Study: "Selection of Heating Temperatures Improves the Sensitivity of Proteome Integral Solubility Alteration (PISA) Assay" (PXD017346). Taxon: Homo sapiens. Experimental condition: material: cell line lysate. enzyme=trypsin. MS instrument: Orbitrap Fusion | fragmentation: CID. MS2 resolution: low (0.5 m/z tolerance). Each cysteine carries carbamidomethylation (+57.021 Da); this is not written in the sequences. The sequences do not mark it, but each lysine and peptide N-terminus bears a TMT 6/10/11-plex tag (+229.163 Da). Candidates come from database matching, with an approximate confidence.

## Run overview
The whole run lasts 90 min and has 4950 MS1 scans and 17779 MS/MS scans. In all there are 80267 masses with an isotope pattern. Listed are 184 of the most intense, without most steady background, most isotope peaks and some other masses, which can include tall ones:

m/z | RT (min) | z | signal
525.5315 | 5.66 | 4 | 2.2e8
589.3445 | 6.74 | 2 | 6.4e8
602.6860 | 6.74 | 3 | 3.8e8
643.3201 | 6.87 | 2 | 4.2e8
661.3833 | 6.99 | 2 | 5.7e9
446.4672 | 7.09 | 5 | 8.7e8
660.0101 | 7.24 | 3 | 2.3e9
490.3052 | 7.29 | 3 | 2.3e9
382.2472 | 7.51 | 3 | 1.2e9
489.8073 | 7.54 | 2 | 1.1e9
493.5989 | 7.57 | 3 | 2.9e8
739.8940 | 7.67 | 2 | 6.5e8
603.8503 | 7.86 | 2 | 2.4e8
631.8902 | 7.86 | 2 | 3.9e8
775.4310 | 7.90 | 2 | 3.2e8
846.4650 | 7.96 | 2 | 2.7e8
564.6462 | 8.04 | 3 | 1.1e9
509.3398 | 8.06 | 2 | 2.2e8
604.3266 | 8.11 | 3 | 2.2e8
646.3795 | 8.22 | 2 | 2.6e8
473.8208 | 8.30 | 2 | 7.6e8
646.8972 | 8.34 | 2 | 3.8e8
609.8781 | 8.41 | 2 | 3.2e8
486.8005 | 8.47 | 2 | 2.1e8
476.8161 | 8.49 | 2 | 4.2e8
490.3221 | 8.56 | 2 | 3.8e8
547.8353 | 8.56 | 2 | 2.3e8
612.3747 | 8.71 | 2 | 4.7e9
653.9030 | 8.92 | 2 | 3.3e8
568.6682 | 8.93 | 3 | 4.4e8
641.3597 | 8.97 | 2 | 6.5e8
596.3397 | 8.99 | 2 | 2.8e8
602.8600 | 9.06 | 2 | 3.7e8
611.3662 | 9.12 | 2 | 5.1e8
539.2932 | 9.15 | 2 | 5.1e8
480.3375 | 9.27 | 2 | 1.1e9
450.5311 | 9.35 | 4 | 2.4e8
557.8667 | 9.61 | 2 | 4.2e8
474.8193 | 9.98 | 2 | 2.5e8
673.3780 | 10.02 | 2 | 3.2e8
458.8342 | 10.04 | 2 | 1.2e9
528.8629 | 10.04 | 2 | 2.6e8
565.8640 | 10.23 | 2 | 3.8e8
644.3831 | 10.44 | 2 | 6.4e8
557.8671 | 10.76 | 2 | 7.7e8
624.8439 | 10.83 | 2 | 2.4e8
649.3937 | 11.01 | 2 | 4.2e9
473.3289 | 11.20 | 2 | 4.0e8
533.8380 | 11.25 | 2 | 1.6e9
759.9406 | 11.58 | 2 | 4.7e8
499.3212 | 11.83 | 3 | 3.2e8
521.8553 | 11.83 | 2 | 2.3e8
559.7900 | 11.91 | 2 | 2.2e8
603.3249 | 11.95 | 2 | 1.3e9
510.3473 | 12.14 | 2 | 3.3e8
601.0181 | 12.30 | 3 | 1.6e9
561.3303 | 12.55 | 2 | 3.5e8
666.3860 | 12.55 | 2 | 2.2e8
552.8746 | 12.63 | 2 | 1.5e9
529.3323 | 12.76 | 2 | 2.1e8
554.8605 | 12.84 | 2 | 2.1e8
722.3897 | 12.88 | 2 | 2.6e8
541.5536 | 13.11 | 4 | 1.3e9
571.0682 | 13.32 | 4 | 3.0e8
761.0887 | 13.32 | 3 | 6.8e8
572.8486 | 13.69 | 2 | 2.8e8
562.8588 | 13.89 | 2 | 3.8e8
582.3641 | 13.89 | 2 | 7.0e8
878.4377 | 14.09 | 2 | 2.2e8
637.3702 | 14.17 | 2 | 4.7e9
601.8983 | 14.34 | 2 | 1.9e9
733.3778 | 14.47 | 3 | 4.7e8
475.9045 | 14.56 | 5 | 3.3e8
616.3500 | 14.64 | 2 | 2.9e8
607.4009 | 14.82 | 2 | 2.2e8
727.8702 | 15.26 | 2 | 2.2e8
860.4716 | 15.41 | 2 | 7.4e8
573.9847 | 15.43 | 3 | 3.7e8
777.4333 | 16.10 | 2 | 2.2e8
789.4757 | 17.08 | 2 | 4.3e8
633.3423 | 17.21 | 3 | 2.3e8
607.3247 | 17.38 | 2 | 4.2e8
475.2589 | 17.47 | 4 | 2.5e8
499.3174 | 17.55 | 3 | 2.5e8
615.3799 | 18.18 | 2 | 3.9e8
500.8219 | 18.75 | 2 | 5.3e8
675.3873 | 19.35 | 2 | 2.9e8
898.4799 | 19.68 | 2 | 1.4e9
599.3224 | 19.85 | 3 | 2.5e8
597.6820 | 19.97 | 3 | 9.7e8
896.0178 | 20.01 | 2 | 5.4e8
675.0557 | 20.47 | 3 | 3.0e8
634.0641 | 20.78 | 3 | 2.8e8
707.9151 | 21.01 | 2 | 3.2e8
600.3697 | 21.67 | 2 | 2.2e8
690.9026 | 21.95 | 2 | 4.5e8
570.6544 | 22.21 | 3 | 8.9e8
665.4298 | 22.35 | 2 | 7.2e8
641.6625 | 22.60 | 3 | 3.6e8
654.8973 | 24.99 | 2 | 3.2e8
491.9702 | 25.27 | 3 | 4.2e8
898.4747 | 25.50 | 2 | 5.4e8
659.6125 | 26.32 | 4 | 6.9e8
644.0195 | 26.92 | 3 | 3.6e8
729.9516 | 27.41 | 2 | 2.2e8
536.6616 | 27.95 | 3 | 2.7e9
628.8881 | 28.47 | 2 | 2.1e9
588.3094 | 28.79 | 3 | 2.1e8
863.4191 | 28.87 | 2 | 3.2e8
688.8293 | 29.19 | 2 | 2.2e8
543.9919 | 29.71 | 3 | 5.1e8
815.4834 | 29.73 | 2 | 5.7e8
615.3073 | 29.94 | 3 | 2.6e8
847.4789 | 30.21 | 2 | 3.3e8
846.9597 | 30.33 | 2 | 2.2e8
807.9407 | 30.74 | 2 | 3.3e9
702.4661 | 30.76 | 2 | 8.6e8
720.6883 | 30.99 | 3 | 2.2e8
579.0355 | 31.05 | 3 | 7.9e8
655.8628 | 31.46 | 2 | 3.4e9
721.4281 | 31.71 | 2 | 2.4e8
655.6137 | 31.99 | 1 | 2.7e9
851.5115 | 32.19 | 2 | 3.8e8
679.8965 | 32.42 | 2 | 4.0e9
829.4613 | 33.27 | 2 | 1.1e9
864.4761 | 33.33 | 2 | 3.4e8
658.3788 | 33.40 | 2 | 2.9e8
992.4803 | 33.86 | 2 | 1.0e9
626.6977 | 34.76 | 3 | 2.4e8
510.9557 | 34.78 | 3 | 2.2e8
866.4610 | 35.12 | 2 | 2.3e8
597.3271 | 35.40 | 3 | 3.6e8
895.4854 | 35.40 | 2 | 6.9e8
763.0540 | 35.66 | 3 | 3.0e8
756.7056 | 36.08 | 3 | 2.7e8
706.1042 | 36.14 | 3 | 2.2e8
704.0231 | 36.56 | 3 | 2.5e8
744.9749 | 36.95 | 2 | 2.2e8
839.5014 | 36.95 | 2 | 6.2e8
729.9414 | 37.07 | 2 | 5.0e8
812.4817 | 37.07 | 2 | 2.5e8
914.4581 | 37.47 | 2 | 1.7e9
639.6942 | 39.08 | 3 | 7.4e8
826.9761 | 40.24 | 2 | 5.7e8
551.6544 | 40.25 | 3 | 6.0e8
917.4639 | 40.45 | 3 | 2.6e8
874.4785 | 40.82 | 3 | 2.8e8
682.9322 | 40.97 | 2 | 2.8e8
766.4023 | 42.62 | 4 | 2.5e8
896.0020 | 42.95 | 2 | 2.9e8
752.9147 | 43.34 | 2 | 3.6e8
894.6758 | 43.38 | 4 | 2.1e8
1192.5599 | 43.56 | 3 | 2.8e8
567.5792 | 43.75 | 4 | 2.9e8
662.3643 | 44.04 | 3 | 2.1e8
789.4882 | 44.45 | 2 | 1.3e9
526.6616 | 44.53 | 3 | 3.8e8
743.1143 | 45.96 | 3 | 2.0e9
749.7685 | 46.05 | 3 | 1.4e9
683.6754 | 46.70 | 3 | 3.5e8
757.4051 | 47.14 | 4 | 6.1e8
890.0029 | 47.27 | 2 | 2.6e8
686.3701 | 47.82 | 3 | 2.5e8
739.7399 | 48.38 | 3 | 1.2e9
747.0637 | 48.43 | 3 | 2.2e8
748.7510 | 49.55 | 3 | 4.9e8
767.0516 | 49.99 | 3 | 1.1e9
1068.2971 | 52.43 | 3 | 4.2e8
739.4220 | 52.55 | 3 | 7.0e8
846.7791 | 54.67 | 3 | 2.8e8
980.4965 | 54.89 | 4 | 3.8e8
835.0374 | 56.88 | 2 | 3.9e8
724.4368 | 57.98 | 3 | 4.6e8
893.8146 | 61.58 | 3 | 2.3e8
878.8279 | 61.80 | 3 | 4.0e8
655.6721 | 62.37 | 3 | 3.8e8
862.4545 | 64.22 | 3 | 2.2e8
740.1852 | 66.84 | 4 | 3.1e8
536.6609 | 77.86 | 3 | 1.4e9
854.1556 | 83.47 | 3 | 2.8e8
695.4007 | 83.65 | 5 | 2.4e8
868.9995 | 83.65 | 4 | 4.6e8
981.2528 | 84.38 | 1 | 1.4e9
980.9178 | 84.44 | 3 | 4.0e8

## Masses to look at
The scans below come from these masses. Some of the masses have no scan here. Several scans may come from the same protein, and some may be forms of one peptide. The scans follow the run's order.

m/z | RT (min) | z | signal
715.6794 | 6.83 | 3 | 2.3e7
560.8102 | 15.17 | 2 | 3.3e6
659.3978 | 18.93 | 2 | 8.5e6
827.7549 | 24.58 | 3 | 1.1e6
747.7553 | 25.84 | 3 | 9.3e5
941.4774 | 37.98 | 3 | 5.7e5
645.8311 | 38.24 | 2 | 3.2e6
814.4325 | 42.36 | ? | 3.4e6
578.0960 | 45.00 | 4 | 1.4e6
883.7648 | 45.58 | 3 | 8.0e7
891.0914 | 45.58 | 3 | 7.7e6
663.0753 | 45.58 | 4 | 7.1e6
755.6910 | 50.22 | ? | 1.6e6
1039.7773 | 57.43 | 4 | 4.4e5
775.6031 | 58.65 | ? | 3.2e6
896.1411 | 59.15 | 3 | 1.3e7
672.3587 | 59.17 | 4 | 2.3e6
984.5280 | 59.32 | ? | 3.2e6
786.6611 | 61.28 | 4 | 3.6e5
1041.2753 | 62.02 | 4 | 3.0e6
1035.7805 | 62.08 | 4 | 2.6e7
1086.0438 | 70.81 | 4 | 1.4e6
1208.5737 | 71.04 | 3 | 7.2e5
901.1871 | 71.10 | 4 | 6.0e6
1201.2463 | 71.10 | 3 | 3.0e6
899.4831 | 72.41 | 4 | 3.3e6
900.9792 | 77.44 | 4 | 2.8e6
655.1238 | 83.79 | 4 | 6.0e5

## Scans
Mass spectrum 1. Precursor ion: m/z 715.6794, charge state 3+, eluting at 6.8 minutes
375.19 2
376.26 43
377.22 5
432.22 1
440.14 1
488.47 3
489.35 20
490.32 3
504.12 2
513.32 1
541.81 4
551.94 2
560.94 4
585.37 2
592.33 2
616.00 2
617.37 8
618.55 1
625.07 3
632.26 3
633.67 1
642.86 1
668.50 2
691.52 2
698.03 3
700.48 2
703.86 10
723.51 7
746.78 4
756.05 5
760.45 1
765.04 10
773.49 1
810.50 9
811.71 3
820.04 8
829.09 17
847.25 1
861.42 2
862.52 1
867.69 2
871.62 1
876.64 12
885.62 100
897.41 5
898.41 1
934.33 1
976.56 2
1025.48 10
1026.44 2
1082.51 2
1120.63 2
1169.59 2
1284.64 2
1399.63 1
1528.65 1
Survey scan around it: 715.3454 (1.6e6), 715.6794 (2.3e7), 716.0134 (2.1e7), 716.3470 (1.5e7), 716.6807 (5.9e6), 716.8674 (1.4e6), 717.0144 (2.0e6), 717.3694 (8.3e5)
Proposed peptide: TTCMSSQGSDDEQIK
Confidence: 99%
Source protein: Septin-10 (SEPTIN10, Q9P0V9)
Assigned peaks:
376.26	y1
489.35	y2
617.37	y3
861.42	y5
1120.63	y8
560.94	y8++
625.07	y9++
668.50	y10++
592.33	b3
723.51	b4
810.50	b5
897.41	b6
1025.48	b7
1082.51	b8
541.81	b8++
1169.59	b9
585.37	b9++
1284.64	b10
1399.63	b11
1528.65	b12
765.04	b12++
829.09	b13++
885.62	b14++
551.94	y8-H2O++
691.52	b11-H2O++
756.05	b12-H2O++
820.04	b13-H2O++
876.64	b14-H2O++
377.22	y1 13C
490.32	y2 13C
618.55	y3 13C
862.52	y5 13C
898.41	b6 13C
1026.44	b7 13C

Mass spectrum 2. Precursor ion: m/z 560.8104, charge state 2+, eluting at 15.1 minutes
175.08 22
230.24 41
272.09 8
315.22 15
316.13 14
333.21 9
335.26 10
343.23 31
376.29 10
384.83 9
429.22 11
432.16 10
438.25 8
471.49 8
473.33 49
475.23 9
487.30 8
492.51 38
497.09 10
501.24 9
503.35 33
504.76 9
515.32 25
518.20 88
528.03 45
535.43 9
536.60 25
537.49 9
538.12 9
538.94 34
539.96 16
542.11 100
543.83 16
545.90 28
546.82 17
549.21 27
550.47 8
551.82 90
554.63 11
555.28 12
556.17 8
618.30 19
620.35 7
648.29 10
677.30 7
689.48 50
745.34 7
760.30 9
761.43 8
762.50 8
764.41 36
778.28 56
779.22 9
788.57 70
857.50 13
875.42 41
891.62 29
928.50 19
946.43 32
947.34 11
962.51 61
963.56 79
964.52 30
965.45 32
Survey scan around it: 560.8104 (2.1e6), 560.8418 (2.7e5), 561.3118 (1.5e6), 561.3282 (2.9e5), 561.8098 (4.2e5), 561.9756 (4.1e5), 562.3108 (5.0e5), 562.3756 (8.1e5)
Proposed peptide: LCWVSAR
Confidence: 95%
Source protein: Ribitol-5-phosphate xylosyltransferase 1 (RXYLT1, Q9Y2B1)
Assigned peaks:
175.08	y1
333.21	y3
432.16	y4
618.30	y5
778.28	y6
343.23	b1
503.35	b2
689.48	b3
788.57	b4
875.42	b5
946.43	b6
857.50	b5-H2O
928.50	b6-H2O
315.22	a1
475.23	a2
551.82	precursor-H2O++
779.22	y6 13C
947.34	b6 13C

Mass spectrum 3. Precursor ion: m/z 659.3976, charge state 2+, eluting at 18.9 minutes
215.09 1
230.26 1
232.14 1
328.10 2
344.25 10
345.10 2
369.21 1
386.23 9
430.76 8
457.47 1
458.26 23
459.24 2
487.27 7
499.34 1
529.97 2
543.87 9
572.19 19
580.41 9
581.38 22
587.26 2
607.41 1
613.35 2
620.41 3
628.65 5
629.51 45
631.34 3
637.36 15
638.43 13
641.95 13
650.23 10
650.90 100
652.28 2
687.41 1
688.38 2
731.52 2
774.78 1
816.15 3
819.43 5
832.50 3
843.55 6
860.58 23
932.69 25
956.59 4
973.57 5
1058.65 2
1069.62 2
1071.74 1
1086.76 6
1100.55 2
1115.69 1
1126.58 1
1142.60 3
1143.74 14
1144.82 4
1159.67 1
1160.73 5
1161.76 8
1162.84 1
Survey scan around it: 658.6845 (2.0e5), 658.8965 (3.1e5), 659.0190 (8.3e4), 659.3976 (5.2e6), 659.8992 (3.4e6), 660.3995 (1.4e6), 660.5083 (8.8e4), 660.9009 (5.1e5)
Proposed peptide: RLMTEILGR
Confidence: 99%
Source protein: Cleavage and polyadenylation specificity factor subunit 5 (NUDT21, O43809)
Assigned peaks:
458.26	y4
688.38	y6
819.43	y7
932.69	y8
386.23	b1
860.58	b5
430.76	b5++
973.57	b6
487.27	b6++
1086.76	b7
543.87	b7++
1143.74	b8
613.35	b3-NH3
843.55	b5-NH3
956.59	b6-NH3
832.50	a5
650.23	precursor-H2O++
459.24	y4 13C
1144.82	b8 13C

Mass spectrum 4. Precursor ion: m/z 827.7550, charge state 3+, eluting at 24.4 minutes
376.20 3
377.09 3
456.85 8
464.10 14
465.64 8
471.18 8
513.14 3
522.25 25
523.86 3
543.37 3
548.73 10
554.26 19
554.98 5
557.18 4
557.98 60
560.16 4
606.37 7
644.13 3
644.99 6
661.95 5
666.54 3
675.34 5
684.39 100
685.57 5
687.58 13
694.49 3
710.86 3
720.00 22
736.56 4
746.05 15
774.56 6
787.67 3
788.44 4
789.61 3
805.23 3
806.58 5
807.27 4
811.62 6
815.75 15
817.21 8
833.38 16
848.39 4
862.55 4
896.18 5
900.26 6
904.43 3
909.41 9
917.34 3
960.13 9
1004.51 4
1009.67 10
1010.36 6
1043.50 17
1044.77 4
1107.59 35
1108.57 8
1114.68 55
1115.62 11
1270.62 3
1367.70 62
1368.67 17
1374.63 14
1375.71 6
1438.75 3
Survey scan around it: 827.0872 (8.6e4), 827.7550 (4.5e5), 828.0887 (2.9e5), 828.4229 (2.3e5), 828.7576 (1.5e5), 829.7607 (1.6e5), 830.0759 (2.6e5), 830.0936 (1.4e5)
Proposed peptide: QLSSTSPLAPYPTSQMVSSDR
Confidence: 99%
Source protein: CREB-regulated transcription coactivator 3 (CRTC3, Q6UUV7)
Assigned peaks:
464.10	y4
909.41	y8
1010.36	y9
1107.59	y10
554.26	y10++
1270.62	y11
1367.70	y12
684.39	y12++
1438.75	y13
720.00	y13++
471.18	b2
833.38	b6
1043.50	b8
522.25	b8++
1114.68	b9
606.37	b10++
1374.63	b11
687.58	b11++
736.56	b12++
960.13	b16++
1009.67	b17++
815.75	y15-H2O++
557.98	b9++ or b3
1108.57	y10 13C
1115.62	b9 13C
1368.67	y12 13C
1375.71	b11 13C

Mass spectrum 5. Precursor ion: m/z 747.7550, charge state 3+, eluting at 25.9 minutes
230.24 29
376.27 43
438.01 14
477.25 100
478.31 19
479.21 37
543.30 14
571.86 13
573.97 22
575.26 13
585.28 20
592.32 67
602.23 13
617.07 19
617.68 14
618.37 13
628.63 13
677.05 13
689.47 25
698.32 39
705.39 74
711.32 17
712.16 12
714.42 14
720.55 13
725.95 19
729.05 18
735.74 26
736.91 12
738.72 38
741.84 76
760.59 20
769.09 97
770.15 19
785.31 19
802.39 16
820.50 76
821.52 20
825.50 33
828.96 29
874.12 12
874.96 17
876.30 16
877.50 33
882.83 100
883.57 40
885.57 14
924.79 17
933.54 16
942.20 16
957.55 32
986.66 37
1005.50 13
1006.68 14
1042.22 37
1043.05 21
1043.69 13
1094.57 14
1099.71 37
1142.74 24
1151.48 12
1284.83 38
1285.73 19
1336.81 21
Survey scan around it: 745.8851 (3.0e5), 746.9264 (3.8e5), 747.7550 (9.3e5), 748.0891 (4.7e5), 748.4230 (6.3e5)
Proposed peptide: ELILSSNIGQHDLDTK
Confidence: 99%
Source protein: Translation initiation factor IF-3, mitochondrial (MTIF3, Q9H2K0)
Assigned peaks:
376.27	y1
477.25	y2
592.32	y3
705.39	y4
820.50	y5
957.55	y6
479.21	y6++
543.30	y7++
1142.74	y8
571.86	y8++
729.05	y11++
828.96	y13++
885.57	y14++
942.20	y15++
585.28	b3
698.32	b4
986.66	b7
1099.71	b8
1284.83	b10
711.32	b11++
769.09	b12++
825.50	b13++
882.83	b14++
575.26	y3-NH3
802.39	y5-H2O
874.12	b14-H2O++
628.63	y9++ or y15+++
741.84	precursor-H2O+++
478.31	y2 13C
821.52	y5 13C
1285.73	b10 13C

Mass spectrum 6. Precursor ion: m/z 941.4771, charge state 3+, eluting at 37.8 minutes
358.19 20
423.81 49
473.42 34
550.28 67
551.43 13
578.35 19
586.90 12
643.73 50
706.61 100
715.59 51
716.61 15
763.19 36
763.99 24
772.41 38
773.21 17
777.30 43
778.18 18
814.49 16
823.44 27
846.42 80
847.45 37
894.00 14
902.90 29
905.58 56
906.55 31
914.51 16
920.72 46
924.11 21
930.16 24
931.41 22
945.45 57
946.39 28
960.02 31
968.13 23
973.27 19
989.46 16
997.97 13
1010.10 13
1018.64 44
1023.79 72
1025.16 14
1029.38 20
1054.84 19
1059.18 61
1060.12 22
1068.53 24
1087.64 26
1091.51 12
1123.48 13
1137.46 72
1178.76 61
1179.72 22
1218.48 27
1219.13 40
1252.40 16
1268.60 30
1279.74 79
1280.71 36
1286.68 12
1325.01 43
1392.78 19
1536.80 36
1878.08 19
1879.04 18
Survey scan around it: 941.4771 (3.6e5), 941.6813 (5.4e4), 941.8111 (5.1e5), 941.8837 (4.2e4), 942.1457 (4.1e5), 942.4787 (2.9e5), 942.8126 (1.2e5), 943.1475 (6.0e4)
Proposed peptide: YNAHMVPEDGSLTCLQAGVYVLR
Confidence: 99%
Source protein: SEC14-like protein 4 (SEC14L4, Q9UDX3)
Assigned peaks:
550.28	y4
706.61	y6
777.30	y7
905.58	y8
1018.64	y9
1178.76	y10
1279.74	y11
1392.78	y12
1536.80	y14
1878.08	y17
989.46	y18++
1054.84	y19++
1123.48	y20++
578.35	b3
358.19	b4++
846.42	b5
423.81	b5++
945.45	b6
473.42	b6++
1286.68	b9
643.73	b9++
772.41	b12++
902.90	b14++
1023.79	b16++
1059.18	b17++
1087.64	b18++
1137.46	b19++
1218.48	b20++
1325.01	b22++
894.00	b14-H2O++
715.59	b4 or b11++
1268.60	b21++ or b9-H2O
551.43	y4 13C
778.18	y7 13C
847.45	b5 13C
906.55	y8 13C
946.39	b6 13C
1179.72	y10 13C
1280.71	y11 13C
1879.04	y17 13C

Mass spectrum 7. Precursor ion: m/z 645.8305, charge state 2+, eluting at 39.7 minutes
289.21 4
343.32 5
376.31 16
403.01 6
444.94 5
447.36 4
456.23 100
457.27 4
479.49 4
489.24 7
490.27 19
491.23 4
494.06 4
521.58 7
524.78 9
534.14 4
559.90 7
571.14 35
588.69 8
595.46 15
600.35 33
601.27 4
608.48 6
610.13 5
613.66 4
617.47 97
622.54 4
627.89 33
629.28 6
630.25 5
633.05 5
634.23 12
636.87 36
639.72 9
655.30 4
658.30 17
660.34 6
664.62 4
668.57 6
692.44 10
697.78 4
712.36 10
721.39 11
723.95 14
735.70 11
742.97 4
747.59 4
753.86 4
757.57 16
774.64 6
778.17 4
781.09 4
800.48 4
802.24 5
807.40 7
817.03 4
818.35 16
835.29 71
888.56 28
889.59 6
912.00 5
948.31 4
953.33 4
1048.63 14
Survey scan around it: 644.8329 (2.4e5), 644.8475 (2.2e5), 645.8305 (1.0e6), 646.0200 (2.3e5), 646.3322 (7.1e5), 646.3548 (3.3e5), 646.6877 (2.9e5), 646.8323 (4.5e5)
Proposed peptide: not identified

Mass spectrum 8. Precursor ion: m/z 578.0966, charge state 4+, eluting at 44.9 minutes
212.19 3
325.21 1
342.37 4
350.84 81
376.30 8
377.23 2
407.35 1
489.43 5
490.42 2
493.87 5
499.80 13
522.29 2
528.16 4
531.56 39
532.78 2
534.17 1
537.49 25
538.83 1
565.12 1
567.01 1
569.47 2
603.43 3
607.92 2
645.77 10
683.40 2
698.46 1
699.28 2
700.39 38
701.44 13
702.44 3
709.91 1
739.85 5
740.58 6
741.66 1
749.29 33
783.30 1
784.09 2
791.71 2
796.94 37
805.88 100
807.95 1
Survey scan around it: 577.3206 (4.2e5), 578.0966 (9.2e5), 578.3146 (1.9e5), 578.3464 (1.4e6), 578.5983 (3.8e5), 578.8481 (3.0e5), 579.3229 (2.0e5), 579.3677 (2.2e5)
Proposed peptide: FILHEALVENTIPNIK
Confidence: 99%
Source protein: Opioid growth factor receptor-like protein 1 (OGFRL1, Q5TC84)
Assigned peaks:
376.30	y1
489.43	y2
700.39	y4
350.84	y4++
740.58	b4
749.29	b11++
805.88	b12++
739.85	b11-H2O++
796.94	b12-H2O++ or b12-NH3++
701.44	y4 13C
741.66	b4 13C

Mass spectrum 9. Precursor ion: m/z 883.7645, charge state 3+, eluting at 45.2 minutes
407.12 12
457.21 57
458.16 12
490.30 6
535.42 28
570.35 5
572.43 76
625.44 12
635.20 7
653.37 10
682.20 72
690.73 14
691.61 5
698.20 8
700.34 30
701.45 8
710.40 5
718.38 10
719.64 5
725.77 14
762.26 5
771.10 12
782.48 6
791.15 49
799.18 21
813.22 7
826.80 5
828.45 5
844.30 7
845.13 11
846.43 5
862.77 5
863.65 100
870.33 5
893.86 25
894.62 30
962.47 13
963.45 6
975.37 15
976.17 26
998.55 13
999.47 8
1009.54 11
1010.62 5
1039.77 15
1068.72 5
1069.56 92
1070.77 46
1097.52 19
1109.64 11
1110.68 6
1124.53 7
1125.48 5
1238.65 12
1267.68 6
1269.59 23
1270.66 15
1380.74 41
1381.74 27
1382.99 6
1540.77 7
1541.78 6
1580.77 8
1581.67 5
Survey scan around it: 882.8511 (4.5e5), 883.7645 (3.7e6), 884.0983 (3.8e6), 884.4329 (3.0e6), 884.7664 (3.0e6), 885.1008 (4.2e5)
Proposed peptide: FLYGCQAPTICFVYQDPQGR
Confidence: 99%
Source protein: DNA damage-binding protein 1 (DDB1, Q16531)
Assigned peaks:
457.21	y4
572.43	y5
700.34	y6
863.65	y7
962.47	y8
1109.64	y9
1269.59	y10
1580.77	y13
791.15	y13++
490.30	b2
653.37	b3
710.40	b4
870.33	b5
998.55	b6
1069.56	b7
535.42	b7++
1267.68	b9
1380.74	b10
690.73	b10++
1540.77	b11
771.10	b11++
893.86	b13++
975.37	b14++
1039.77	b15++
1097.52	b16++
846.43	y7-NH3
682.20	b10-H2O++
625.44	a3
458.16	y4 13C
701.45	y6 13C
963.45	y8 13C
999.47	b6 13C
1110.68	y9 13C
1270.66	y10 13C
1381.74	b10 13C
1541.78	b11 13C
1581.67	y13 13C

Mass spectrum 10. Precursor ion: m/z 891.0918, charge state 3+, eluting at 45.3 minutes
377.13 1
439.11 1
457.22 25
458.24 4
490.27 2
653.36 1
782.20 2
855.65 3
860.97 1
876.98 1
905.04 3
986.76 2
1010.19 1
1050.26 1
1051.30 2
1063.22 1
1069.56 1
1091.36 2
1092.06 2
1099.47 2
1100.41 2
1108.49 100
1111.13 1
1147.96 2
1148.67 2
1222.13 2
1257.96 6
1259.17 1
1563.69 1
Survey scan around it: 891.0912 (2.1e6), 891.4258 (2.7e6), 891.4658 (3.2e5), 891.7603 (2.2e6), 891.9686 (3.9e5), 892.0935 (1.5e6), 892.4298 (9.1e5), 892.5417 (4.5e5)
Proposed peptide: FLYGCQAPTICFVYQDPQGR with a sodium ion in place of a proton (+21.982 Da); the site is not settled
Confidence: 40%
Source protein: DNA damage-binding protein 1 (DDB1, Q16531), if the peptide is right
Assigned peaks:
457.22	y4
1108.49	b16++
458.24	y4 13C

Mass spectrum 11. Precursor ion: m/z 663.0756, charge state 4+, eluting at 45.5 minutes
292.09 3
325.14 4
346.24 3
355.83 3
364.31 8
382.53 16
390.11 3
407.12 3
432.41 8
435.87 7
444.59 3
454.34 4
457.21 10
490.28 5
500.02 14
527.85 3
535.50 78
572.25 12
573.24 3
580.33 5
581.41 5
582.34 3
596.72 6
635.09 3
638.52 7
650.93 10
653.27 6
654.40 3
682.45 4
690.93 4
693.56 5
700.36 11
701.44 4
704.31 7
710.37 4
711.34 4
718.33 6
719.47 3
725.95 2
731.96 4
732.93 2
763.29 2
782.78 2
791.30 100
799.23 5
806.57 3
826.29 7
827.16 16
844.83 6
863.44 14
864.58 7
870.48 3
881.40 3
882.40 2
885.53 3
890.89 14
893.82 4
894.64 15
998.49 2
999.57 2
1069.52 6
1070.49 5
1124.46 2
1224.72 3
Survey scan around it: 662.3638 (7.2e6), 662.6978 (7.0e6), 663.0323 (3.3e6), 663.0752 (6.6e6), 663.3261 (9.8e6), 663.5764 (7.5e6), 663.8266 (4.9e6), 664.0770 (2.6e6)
Same neutral mass as scan 9, in a different charge state and at about the same time. Recurring here: scan 9's b7, b7++, b10++, y4, y5, y6, y7 and y13++.
Proposed peptide: FLYGCQAPTICFVYQDPQGR
Confidence: 99%
Source protein: DNA damage-binding protein 1 (DDB1, Q16531)
Assigned peaks:
457.21	y4
572.25	y5
700.36	y6
863.44	y7
791.30	y13++
890.89	y15++
490.28	b2
653.27	b3
710.37	b4
870.48	b5
998.49	b6
500.02	b6++
1069.52	b7
535.50	b7++
690.93	b10++
573.24	y5 13C
654.40	b3 13C
701.44	y6 13C
864.58	y7 13C
1070.49	b7 13C

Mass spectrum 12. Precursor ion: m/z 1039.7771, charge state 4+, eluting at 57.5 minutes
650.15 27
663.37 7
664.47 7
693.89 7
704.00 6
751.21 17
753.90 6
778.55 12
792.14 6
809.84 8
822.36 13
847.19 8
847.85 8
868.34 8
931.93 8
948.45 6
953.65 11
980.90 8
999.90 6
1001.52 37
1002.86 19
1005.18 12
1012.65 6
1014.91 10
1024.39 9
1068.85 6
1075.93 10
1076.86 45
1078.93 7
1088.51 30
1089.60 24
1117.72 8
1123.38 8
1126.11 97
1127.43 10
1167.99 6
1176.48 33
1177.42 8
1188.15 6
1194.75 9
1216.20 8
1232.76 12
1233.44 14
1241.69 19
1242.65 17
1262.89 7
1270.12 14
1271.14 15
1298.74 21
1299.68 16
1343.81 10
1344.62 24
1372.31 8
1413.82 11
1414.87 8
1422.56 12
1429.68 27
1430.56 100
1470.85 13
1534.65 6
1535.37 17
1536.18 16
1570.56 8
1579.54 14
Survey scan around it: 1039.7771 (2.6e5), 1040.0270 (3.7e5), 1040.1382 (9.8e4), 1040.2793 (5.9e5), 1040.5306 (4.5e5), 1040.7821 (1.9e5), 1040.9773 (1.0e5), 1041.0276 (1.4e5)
Proposed peptide: QTIAHQQQQLTNLQM[+15.9949]AAVTMGFGDPLSPLQSMAAQR
Confidence: 75%
Alternative assignments: QTIAHQQQQLTNLQMAAVTM[+15.9949]GFGDPLSPLQSMAAQR - 15%
The doubt is over which residue is modified.
Source protein: Poly(U)-binding-splicing factor PUF60 (PUF60, Q9UHX1)
Assigned peaks for the leading candidate:
663.37	y6
1001.52	y9
1088.51	y10
1298.74	y12
650.15	y12++
1413.82	y13
1470.85	y14
753.90	b11++
1005.18	b15++
1176.48	b19++
1241.69	b20++
1270.12	b21++
1343.81	b22++
1372.31	b23++
1429.68	b24++
1534.65	b26++
1232.76	b20-H2O++
1089.60	y10 13C
1299.68	y12 13C
1414.87	y13 13C

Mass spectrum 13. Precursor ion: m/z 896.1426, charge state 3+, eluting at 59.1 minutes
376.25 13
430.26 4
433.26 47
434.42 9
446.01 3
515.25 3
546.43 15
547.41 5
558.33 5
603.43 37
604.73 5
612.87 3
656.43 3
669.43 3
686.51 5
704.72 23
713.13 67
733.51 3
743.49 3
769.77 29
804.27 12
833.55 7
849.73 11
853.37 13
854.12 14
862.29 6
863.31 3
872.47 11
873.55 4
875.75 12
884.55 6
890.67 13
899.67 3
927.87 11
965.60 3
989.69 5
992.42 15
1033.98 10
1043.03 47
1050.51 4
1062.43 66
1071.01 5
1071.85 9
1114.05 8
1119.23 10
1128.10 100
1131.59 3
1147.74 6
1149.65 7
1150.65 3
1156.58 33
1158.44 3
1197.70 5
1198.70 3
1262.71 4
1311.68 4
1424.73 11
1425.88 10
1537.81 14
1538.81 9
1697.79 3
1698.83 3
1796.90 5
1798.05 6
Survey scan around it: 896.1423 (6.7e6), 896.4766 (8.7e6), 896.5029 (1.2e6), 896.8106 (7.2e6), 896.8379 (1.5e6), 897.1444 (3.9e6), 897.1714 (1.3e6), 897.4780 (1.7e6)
Proposed peptide: SIQQGFCFNILCVGETGIGK
Confidence: 99%
Source protein: Septin-10 (SEPTIN10, Q9P0V9)
Assigned peaks:
376.25	y1
433.26	y2
546.43	y3
603.43	y4
704.72	y5
833.55	y6
989.69	y8
1149.65	y9
1262.71	y10
430.26	b2
558.33	b3
743.49	b5
1050.51	b7
1197.70	b8
1311.68	b9
1424.73	b10
713.13	b10++
1537.81	b11
769.77	b11++
1697.79	b12
849.73	b12++
927.87	b14++
1071.01	b17++
1131.59	y9-H2O
669.43	b4-NH3
1062.43	b17-H2O++
872.47	b6-H2O or y7-H2O
1033.98	b16-H2O++ or b16-NH3++
434.42	y2 13C
547.41	y3 13C
1150.65	y9 13C
1198.70	b8 13C
1425.88	b10 13C
1538.81	b11 13C
1698.83	b12 13C

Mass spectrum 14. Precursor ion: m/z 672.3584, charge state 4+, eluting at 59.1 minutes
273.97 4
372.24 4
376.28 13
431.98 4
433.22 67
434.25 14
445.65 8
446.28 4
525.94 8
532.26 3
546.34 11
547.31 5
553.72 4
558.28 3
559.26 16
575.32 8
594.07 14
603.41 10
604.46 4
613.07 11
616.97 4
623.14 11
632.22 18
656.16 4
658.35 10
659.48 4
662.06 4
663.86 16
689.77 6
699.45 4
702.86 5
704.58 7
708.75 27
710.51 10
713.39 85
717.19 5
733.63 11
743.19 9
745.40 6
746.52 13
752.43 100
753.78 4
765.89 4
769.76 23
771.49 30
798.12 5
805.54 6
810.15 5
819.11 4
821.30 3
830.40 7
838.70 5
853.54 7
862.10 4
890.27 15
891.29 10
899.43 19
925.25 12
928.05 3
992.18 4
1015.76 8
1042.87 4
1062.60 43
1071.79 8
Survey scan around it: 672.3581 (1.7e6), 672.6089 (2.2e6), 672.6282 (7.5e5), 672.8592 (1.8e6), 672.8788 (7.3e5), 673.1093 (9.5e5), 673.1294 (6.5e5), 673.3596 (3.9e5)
The same neutral mass as scan 13, at another charge and at about the same time. Recurring here: scan 13's b3, b5, b11++, y1, y2, y3 and y4.
Proposed peptide: SIQQGFCFNILCVGETGIGK
Confidence: 99%
Source protein: Septin-10 (SEPTIN10, Q9P0V9)
Assigned peaks:
376.28	y1
433.22	y2
546.34	y3
603.41	y4
632.22	y10++
745.40	y12++
819.11	y13++
558.28	b3
743.19	b5
769.76	b11++
658.35	a4
445.65	y7++ or b6++
899.43	y14++ or b13++
434.25	y2 13C
547.31	y3 13C
604.46	y4 13C

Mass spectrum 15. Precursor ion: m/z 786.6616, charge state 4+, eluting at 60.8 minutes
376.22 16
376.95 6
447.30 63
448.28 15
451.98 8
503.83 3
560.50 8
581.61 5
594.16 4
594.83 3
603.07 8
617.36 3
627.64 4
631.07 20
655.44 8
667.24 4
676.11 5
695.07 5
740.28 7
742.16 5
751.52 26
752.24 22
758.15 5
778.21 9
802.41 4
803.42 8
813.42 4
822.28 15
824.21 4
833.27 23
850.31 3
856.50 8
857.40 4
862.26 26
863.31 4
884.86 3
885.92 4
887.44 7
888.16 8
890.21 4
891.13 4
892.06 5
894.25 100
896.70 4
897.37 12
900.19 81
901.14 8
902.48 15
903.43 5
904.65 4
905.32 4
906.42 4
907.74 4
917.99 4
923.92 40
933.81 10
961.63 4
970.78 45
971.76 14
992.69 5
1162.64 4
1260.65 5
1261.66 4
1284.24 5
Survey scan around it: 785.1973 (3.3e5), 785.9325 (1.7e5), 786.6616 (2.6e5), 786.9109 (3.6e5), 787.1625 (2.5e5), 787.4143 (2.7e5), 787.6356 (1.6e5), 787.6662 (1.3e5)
Proposed peptide: LMSELVSN[+0.9840]GVQIYQFPTDDDTIAK
Confidence: 90%
Source protein: Septin-10 (SEPTIN10, Q9P0V9)
Assigned peaks:
376.22	y1
447.30	y2
560.50	y3
503.83	y7++
603.07	y9++
822.28	y12++
803.42	b5
902.48	b6
451.98	b6++
1260.65	b10
631.07	b10++
751.52	b12++
833.27	b13++
897.37	b14++
970.78	b15++
888.16	b14-H2O++
448.28	y2 13C
903.43	b6 13C
1261.66	b10 13C

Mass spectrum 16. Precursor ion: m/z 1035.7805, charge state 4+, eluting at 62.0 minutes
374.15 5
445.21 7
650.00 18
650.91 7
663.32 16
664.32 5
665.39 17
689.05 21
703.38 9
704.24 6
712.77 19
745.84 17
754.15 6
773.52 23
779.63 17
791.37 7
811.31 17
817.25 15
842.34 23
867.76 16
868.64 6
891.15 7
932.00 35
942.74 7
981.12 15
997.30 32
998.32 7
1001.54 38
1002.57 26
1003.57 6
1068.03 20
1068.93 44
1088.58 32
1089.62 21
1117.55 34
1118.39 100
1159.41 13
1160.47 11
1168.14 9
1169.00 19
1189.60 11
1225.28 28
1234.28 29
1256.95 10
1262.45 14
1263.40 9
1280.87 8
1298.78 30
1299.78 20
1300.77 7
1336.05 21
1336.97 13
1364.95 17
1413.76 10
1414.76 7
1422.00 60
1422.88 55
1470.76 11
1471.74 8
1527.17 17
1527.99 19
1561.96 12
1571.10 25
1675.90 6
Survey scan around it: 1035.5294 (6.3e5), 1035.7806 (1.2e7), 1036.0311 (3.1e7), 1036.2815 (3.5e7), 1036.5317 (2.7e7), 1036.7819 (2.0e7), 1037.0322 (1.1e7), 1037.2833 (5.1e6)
Proposed peptide: QTIAHQQQQLTNLQMAAVTMGFGDPLSPLQSMAAQR
Confidence: 99%
Source protein: Poly(U)-binding-splicing factor PUF60 (PUF60, Q9UHX1)
Assigned peaks:
374.15	y3
445.21	y4
663.32	y6
791.37	y7
1001.54	y9
1088.58	y10
1298.78	y12
650.00	y12++
1413.76	y13
1470.76	y14
703.38	b10++
754.15	b11++
811.31	b12++
867.76	b13++
932.00	b14++
997.30	b15++
1068.03	b17++
1117.55	b18++
1168.14	b19++
1262.45	b21++
1336.05	b22++
1422.00	b24++
1527.17	b26++
1159.41	b19-H2O++
664.32	y6 13C
1002.57	y9 13C
1089.62	y10 13C
1299.78	y12 13C
1414.76	y13 13C
1471.74	y14 13C

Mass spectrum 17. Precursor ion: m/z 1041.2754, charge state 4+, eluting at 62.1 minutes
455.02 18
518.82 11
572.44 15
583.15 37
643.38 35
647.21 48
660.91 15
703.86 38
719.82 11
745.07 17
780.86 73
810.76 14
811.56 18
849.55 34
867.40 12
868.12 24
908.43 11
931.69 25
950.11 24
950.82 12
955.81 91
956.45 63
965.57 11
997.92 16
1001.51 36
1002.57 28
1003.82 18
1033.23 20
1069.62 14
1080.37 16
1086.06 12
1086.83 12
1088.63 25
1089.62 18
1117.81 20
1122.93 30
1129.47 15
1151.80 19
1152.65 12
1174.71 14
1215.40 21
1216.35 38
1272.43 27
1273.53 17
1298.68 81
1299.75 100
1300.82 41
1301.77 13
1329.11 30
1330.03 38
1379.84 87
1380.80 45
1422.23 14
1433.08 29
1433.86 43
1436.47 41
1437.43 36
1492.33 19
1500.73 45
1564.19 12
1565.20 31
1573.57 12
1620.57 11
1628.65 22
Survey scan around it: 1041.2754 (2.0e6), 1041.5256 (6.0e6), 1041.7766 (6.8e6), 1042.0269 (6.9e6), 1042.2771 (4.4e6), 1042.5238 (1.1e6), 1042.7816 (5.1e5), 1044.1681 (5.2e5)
Proposed peptide: QTIAHQQQQLTNLQMAAVTMGFGDPLSPLQSMAAQR with a sodium ion in place of a proton (+21.982 Da) (unlocalised)
Confidence: 40%
Source protein: Poly(U)-binding-splicing factor PUF60 (PUF60, Q9UHX1), if the peptide is right
Assigned peaks:
1001.51	y9
1088.63	y10
1298.68	y12
1215.40	y23++
1329.11	y25++
1564.19	y29++
572.44	b3
643.38	b4
908.43	b6
455.02	b6++
518.82	b7++
583.15	b8++
647.21	b9++
703.86	b10++
867.40	b13++
931.69	b14++
1117.81	b18++
1433.08	b24++
1002.57	y9 13C
1089.62	y10 13C

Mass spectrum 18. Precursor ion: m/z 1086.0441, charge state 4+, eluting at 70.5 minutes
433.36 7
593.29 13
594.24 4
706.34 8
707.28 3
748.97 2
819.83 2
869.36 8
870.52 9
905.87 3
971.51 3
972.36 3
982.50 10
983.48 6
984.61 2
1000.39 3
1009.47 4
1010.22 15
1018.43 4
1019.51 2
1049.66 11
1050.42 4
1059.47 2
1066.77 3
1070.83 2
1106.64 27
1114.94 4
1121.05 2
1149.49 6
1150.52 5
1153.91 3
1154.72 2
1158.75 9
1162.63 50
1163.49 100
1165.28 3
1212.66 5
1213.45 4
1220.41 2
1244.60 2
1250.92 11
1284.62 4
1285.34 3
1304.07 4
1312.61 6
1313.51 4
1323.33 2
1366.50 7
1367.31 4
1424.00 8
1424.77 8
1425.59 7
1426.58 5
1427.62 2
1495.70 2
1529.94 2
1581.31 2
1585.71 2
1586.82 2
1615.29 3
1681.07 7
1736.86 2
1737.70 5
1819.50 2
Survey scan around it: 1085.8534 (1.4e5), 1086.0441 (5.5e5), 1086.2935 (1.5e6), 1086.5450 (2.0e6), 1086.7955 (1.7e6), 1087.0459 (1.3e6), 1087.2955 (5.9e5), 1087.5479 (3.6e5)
Proposed peptide: NMQEPIALHEMDTSN[+0.9840]GVLLPFYDPDTSIIYLCGK
Confidence: 80%
Source protein: Coronin-1C (CORO1C, Q9ULV4), if the peptide is right
Assigned peaks:
433.36	y2
593.29	y3
706.34	y4
869.36	y5
982.50	y6
1495.70	y11
1009.47	y15++
819.83	b12++
870.52	b13++
971.51	b15++
1049.66	b17++
1162.63	b19++
1284.62	b21++
1424.00	b23++
1736.86	b29++
1163.49	y18-H2O++ or y18-NH3++
594.24	y3 13C
707.28	y4 13C
983.48	y6 13C

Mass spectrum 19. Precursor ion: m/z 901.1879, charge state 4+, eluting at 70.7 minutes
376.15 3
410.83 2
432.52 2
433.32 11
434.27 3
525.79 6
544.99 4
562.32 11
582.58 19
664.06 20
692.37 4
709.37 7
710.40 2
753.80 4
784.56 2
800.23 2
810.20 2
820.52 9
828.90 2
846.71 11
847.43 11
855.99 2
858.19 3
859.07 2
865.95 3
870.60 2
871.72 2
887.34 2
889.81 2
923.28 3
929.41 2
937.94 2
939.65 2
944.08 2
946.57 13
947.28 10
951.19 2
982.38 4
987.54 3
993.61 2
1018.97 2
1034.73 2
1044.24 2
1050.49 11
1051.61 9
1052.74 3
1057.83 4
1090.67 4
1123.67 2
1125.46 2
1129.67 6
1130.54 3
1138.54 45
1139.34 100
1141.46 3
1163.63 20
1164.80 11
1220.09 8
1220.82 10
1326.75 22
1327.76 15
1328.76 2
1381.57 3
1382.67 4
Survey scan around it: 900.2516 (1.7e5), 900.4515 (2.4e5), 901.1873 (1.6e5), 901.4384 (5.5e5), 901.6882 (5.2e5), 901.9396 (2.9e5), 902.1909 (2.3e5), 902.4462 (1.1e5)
Proposed peptide: SDLFQDDLYPDTAGPEAALEAEEWFEGK
Confidence: 90%
Source protein: Coronin-1C (CORO1C, Q9ULV4)
Assigned peaks:
376.15	y1
433.32	y2
562.32	y3
709.37	y4
946.57	y15++
1138.54	y19++
1220.09	y20++
820.52	b5
1050.49	b7
1163.63	b8
582.58	b8++
1326.75	b9
664.06	b9++
1382.67	y23-H2O++
434.27	y2 13C
710.40	y4 13C
1051.61	b7 13C
1164.80	b8 13C
1327.76	b9 13C

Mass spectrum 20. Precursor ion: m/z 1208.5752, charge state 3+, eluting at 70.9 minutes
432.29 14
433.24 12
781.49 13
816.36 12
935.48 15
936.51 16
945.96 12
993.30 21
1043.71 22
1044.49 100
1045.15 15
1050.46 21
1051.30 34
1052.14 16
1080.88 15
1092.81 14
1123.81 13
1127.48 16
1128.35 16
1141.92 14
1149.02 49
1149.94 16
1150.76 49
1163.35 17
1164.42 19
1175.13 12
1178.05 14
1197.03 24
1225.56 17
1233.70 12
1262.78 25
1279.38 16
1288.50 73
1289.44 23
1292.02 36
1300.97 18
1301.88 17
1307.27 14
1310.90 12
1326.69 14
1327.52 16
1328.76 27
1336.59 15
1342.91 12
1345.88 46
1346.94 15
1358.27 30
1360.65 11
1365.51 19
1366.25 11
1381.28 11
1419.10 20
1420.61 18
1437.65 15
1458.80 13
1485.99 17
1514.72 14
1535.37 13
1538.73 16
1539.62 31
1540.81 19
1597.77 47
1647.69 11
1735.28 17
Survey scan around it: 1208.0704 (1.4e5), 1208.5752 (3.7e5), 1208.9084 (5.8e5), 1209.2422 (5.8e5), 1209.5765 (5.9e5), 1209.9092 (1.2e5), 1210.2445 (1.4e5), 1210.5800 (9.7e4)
Proposed peptide: SDLFQDDLYPDTAGPEAALEAEEWFEGK, carrying a sodium ion in place of a proton (+21.982 Da) at an undetermined site
Confidence: 40%
Source protein: Coronin-1C (CORO1C, Q9ULV4), if the peptide is right
Assigned peaks:
993.30	y16++
1043.71	y17++
432.29	b2
935.48	b6
1050.46	b7
1326.69	b9
1538.73	b11
1225.56	b21++
1365.51	b23++

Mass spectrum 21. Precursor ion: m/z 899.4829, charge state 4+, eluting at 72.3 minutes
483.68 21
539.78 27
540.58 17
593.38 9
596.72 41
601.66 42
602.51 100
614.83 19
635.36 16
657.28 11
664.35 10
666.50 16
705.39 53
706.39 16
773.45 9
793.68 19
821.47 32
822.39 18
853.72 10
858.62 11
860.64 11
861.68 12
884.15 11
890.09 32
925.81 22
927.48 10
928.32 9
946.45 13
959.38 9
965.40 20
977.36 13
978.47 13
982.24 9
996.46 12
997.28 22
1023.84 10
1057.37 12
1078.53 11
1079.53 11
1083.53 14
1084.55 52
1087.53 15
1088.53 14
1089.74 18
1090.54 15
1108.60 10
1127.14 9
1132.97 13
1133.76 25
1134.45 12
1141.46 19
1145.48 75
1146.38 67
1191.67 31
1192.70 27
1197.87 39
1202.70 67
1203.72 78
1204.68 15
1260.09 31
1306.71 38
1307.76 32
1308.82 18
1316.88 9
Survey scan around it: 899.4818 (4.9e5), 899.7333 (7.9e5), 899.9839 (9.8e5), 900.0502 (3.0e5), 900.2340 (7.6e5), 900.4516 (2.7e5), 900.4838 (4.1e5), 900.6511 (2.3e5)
Proposed peptide: M[+15.9949]LSQPYLLDPSITLGQYVQPQGVSVVDFVR
Confidence: 90%
Source protein: Elongation factor Ts, mitochondrial (TSFM, P43897)
Assigned peaks:
635.36	y5
821.47	y7
1202.70	y11
996.46	y18++
1145.48	y21++
705.39	b4
1078.53	b7
1191.67	b8
1306.71	b9
1083.53	b17++
706.39	b4 13C
822.39	y7 13C
1192.70	b8 13C
1307.76	b9 13C

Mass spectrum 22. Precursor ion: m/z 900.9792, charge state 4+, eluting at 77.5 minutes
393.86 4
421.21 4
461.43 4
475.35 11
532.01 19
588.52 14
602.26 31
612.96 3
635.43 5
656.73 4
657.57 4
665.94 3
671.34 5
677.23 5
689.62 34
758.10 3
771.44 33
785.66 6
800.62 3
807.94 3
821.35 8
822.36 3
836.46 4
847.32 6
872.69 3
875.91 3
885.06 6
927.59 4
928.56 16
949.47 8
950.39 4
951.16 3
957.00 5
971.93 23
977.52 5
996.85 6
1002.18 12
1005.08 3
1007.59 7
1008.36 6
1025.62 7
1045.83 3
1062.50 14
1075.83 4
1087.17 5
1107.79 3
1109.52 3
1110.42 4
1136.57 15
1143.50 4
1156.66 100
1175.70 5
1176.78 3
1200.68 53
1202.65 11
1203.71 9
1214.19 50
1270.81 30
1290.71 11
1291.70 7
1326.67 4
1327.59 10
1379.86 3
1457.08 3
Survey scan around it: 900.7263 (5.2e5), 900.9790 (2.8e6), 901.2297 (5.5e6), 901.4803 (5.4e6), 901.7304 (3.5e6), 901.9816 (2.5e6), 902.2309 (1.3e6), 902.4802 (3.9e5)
Proposed peptide: none found

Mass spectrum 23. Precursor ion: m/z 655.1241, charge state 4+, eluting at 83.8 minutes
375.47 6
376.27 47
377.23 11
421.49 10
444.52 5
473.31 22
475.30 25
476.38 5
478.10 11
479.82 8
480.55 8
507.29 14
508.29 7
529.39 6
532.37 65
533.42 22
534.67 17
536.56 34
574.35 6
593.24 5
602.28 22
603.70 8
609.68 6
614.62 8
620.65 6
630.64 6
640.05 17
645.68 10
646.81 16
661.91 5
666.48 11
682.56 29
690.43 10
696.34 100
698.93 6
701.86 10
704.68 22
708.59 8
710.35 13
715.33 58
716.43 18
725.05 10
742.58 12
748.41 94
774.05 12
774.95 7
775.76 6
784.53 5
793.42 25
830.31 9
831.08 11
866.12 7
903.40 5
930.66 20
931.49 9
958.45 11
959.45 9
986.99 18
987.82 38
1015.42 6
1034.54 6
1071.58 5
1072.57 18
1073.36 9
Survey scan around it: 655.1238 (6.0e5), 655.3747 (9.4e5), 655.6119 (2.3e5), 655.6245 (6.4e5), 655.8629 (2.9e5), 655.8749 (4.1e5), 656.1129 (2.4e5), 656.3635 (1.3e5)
Proposed peptide: ILLCTGAIMEEQAAELLGVK
Confidence: 99%
Source protein: EEF1A lysine methyltransferase 1 (EEF1AKMT1, Q8WVE0)
Assigned peaks:
376.27	y1
475.30	y2
532.37	y3
708.59	y11++
774.05	y12++
1071.58	b8
536.56	b8++
666.48	b10++
986.99	b16++
1034.54	b17-H2O++
479.82	y7++ or b7++
930.66	b15++ or a7
958.45	b7 or y7
1072.57	b18++ or y18-H2O++
377.23	y1 13C
476.38	y2 13C
533.42	y3 13C

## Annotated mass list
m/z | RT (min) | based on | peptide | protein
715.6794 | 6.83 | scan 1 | TTCMSSQGSDDEQIK | SEPTIN10
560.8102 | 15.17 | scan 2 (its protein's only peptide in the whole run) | LCWVSAR | RXYLT1 (rests on one peptide)
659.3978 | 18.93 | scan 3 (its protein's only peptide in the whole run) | RLMTEILGR | NUDT21 (rests on one peptide)
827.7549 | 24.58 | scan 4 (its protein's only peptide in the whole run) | QLSSTSPLAPYPTSQMVSSDR | CRTC3 (rests on one peptide)
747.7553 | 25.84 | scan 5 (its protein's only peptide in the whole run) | ELILSSNIGQHDLDTK | MTIF3 (rests on one peptide)
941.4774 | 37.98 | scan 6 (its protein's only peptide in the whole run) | YNAHMVPEDGSLTCLQAGVYVLR | SEC14L4 (rests on one peptide)
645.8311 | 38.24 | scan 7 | no label | -
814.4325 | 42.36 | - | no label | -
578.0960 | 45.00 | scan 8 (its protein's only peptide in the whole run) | FILHEALVENTIPNIK | OGFRL1 (rests on one peptide)
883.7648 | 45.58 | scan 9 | FLYGCQAPTICFVYQDPQGR | DDB1
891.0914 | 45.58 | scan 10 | FLYGCQAPTICFVYQDPQGR and a sodium ion in place of a proton (+21.982 Da), position not fixed by the fragments (only a guess) | DDB1, if the peptide is right
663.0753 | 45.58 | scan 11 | FLYGCQAPTICFVYQDPQGR | DDB1
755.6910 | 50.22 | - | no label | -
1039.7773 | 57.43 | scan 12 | QTIAHQQQQLTNLQM[+15.9949]AAVTMGFGDPLSPLQSMAAQR (site uncertain) | PUF60
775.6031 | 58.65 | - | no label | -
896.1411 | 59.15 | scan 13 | SIQQGFCFNILCVGETGIGK | SEPTIN10
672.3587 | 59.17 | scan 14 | SIQQGFCFNILCVGETGIGK | SEPTIN10
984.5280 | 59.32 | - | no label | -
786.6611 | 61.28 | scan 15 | LMSELVSN[+0.9840]GVQIYQFPTDDDTIAK | SEPTIN10
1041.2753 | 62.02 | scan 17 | QTIAHQQQQLTNLQMAAVTMGFGDPLSPLQSMAAQR and a sodium ion in place of a proton (+21.982 Da), position not fixed by the fragments (only a guess) | PUF60, if the peptide is right
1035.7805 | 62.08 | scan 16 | QTIAHQQQQLTNLQMAAVTMGFGDPLSPLQSMAAQR | PUF60
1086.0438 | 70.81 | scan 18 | NMQEPIALHEMDTSN[+0.9840]GVLLPFYDPDTSIIYLCGK (uncertain) | CORO1C, if the peptide is right
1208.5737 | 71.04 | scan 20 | SDLFQDDLYPDTAGPEAALEAEEWFEGK plus a sodium ion in place of a proton (+21.982 Da), site not determined (only a guess) | CORO1C, if the peptide is right
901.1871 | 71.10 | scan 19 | SDLFQDDLYPDTAGPEAALEAEEWFEGK | CORO1C
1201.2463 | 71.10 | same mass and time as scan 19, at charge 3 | SDLFQDDLYPDTAGPEAALEAEEWFEGK | CORO1C
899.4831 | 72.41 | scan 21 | M[+15.9949]LSQPYLLDPSITLGQYVQPQGVSVVDFVR | TSFM
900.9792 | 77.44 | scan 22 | no label | -
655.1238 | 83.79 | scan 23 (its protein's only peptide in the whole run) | ILLCTGAIMEEQAAELLGVK | EEF1AKMT1 (rests on one peptide)

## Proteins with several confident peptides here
- Scans 1, 13, 14 and 15: 3 peptides of Septin-10 (SEPTIN10, Q9P0V9). These scans cover residues 20-34, 60-79 and 225-248 of its 454 residues.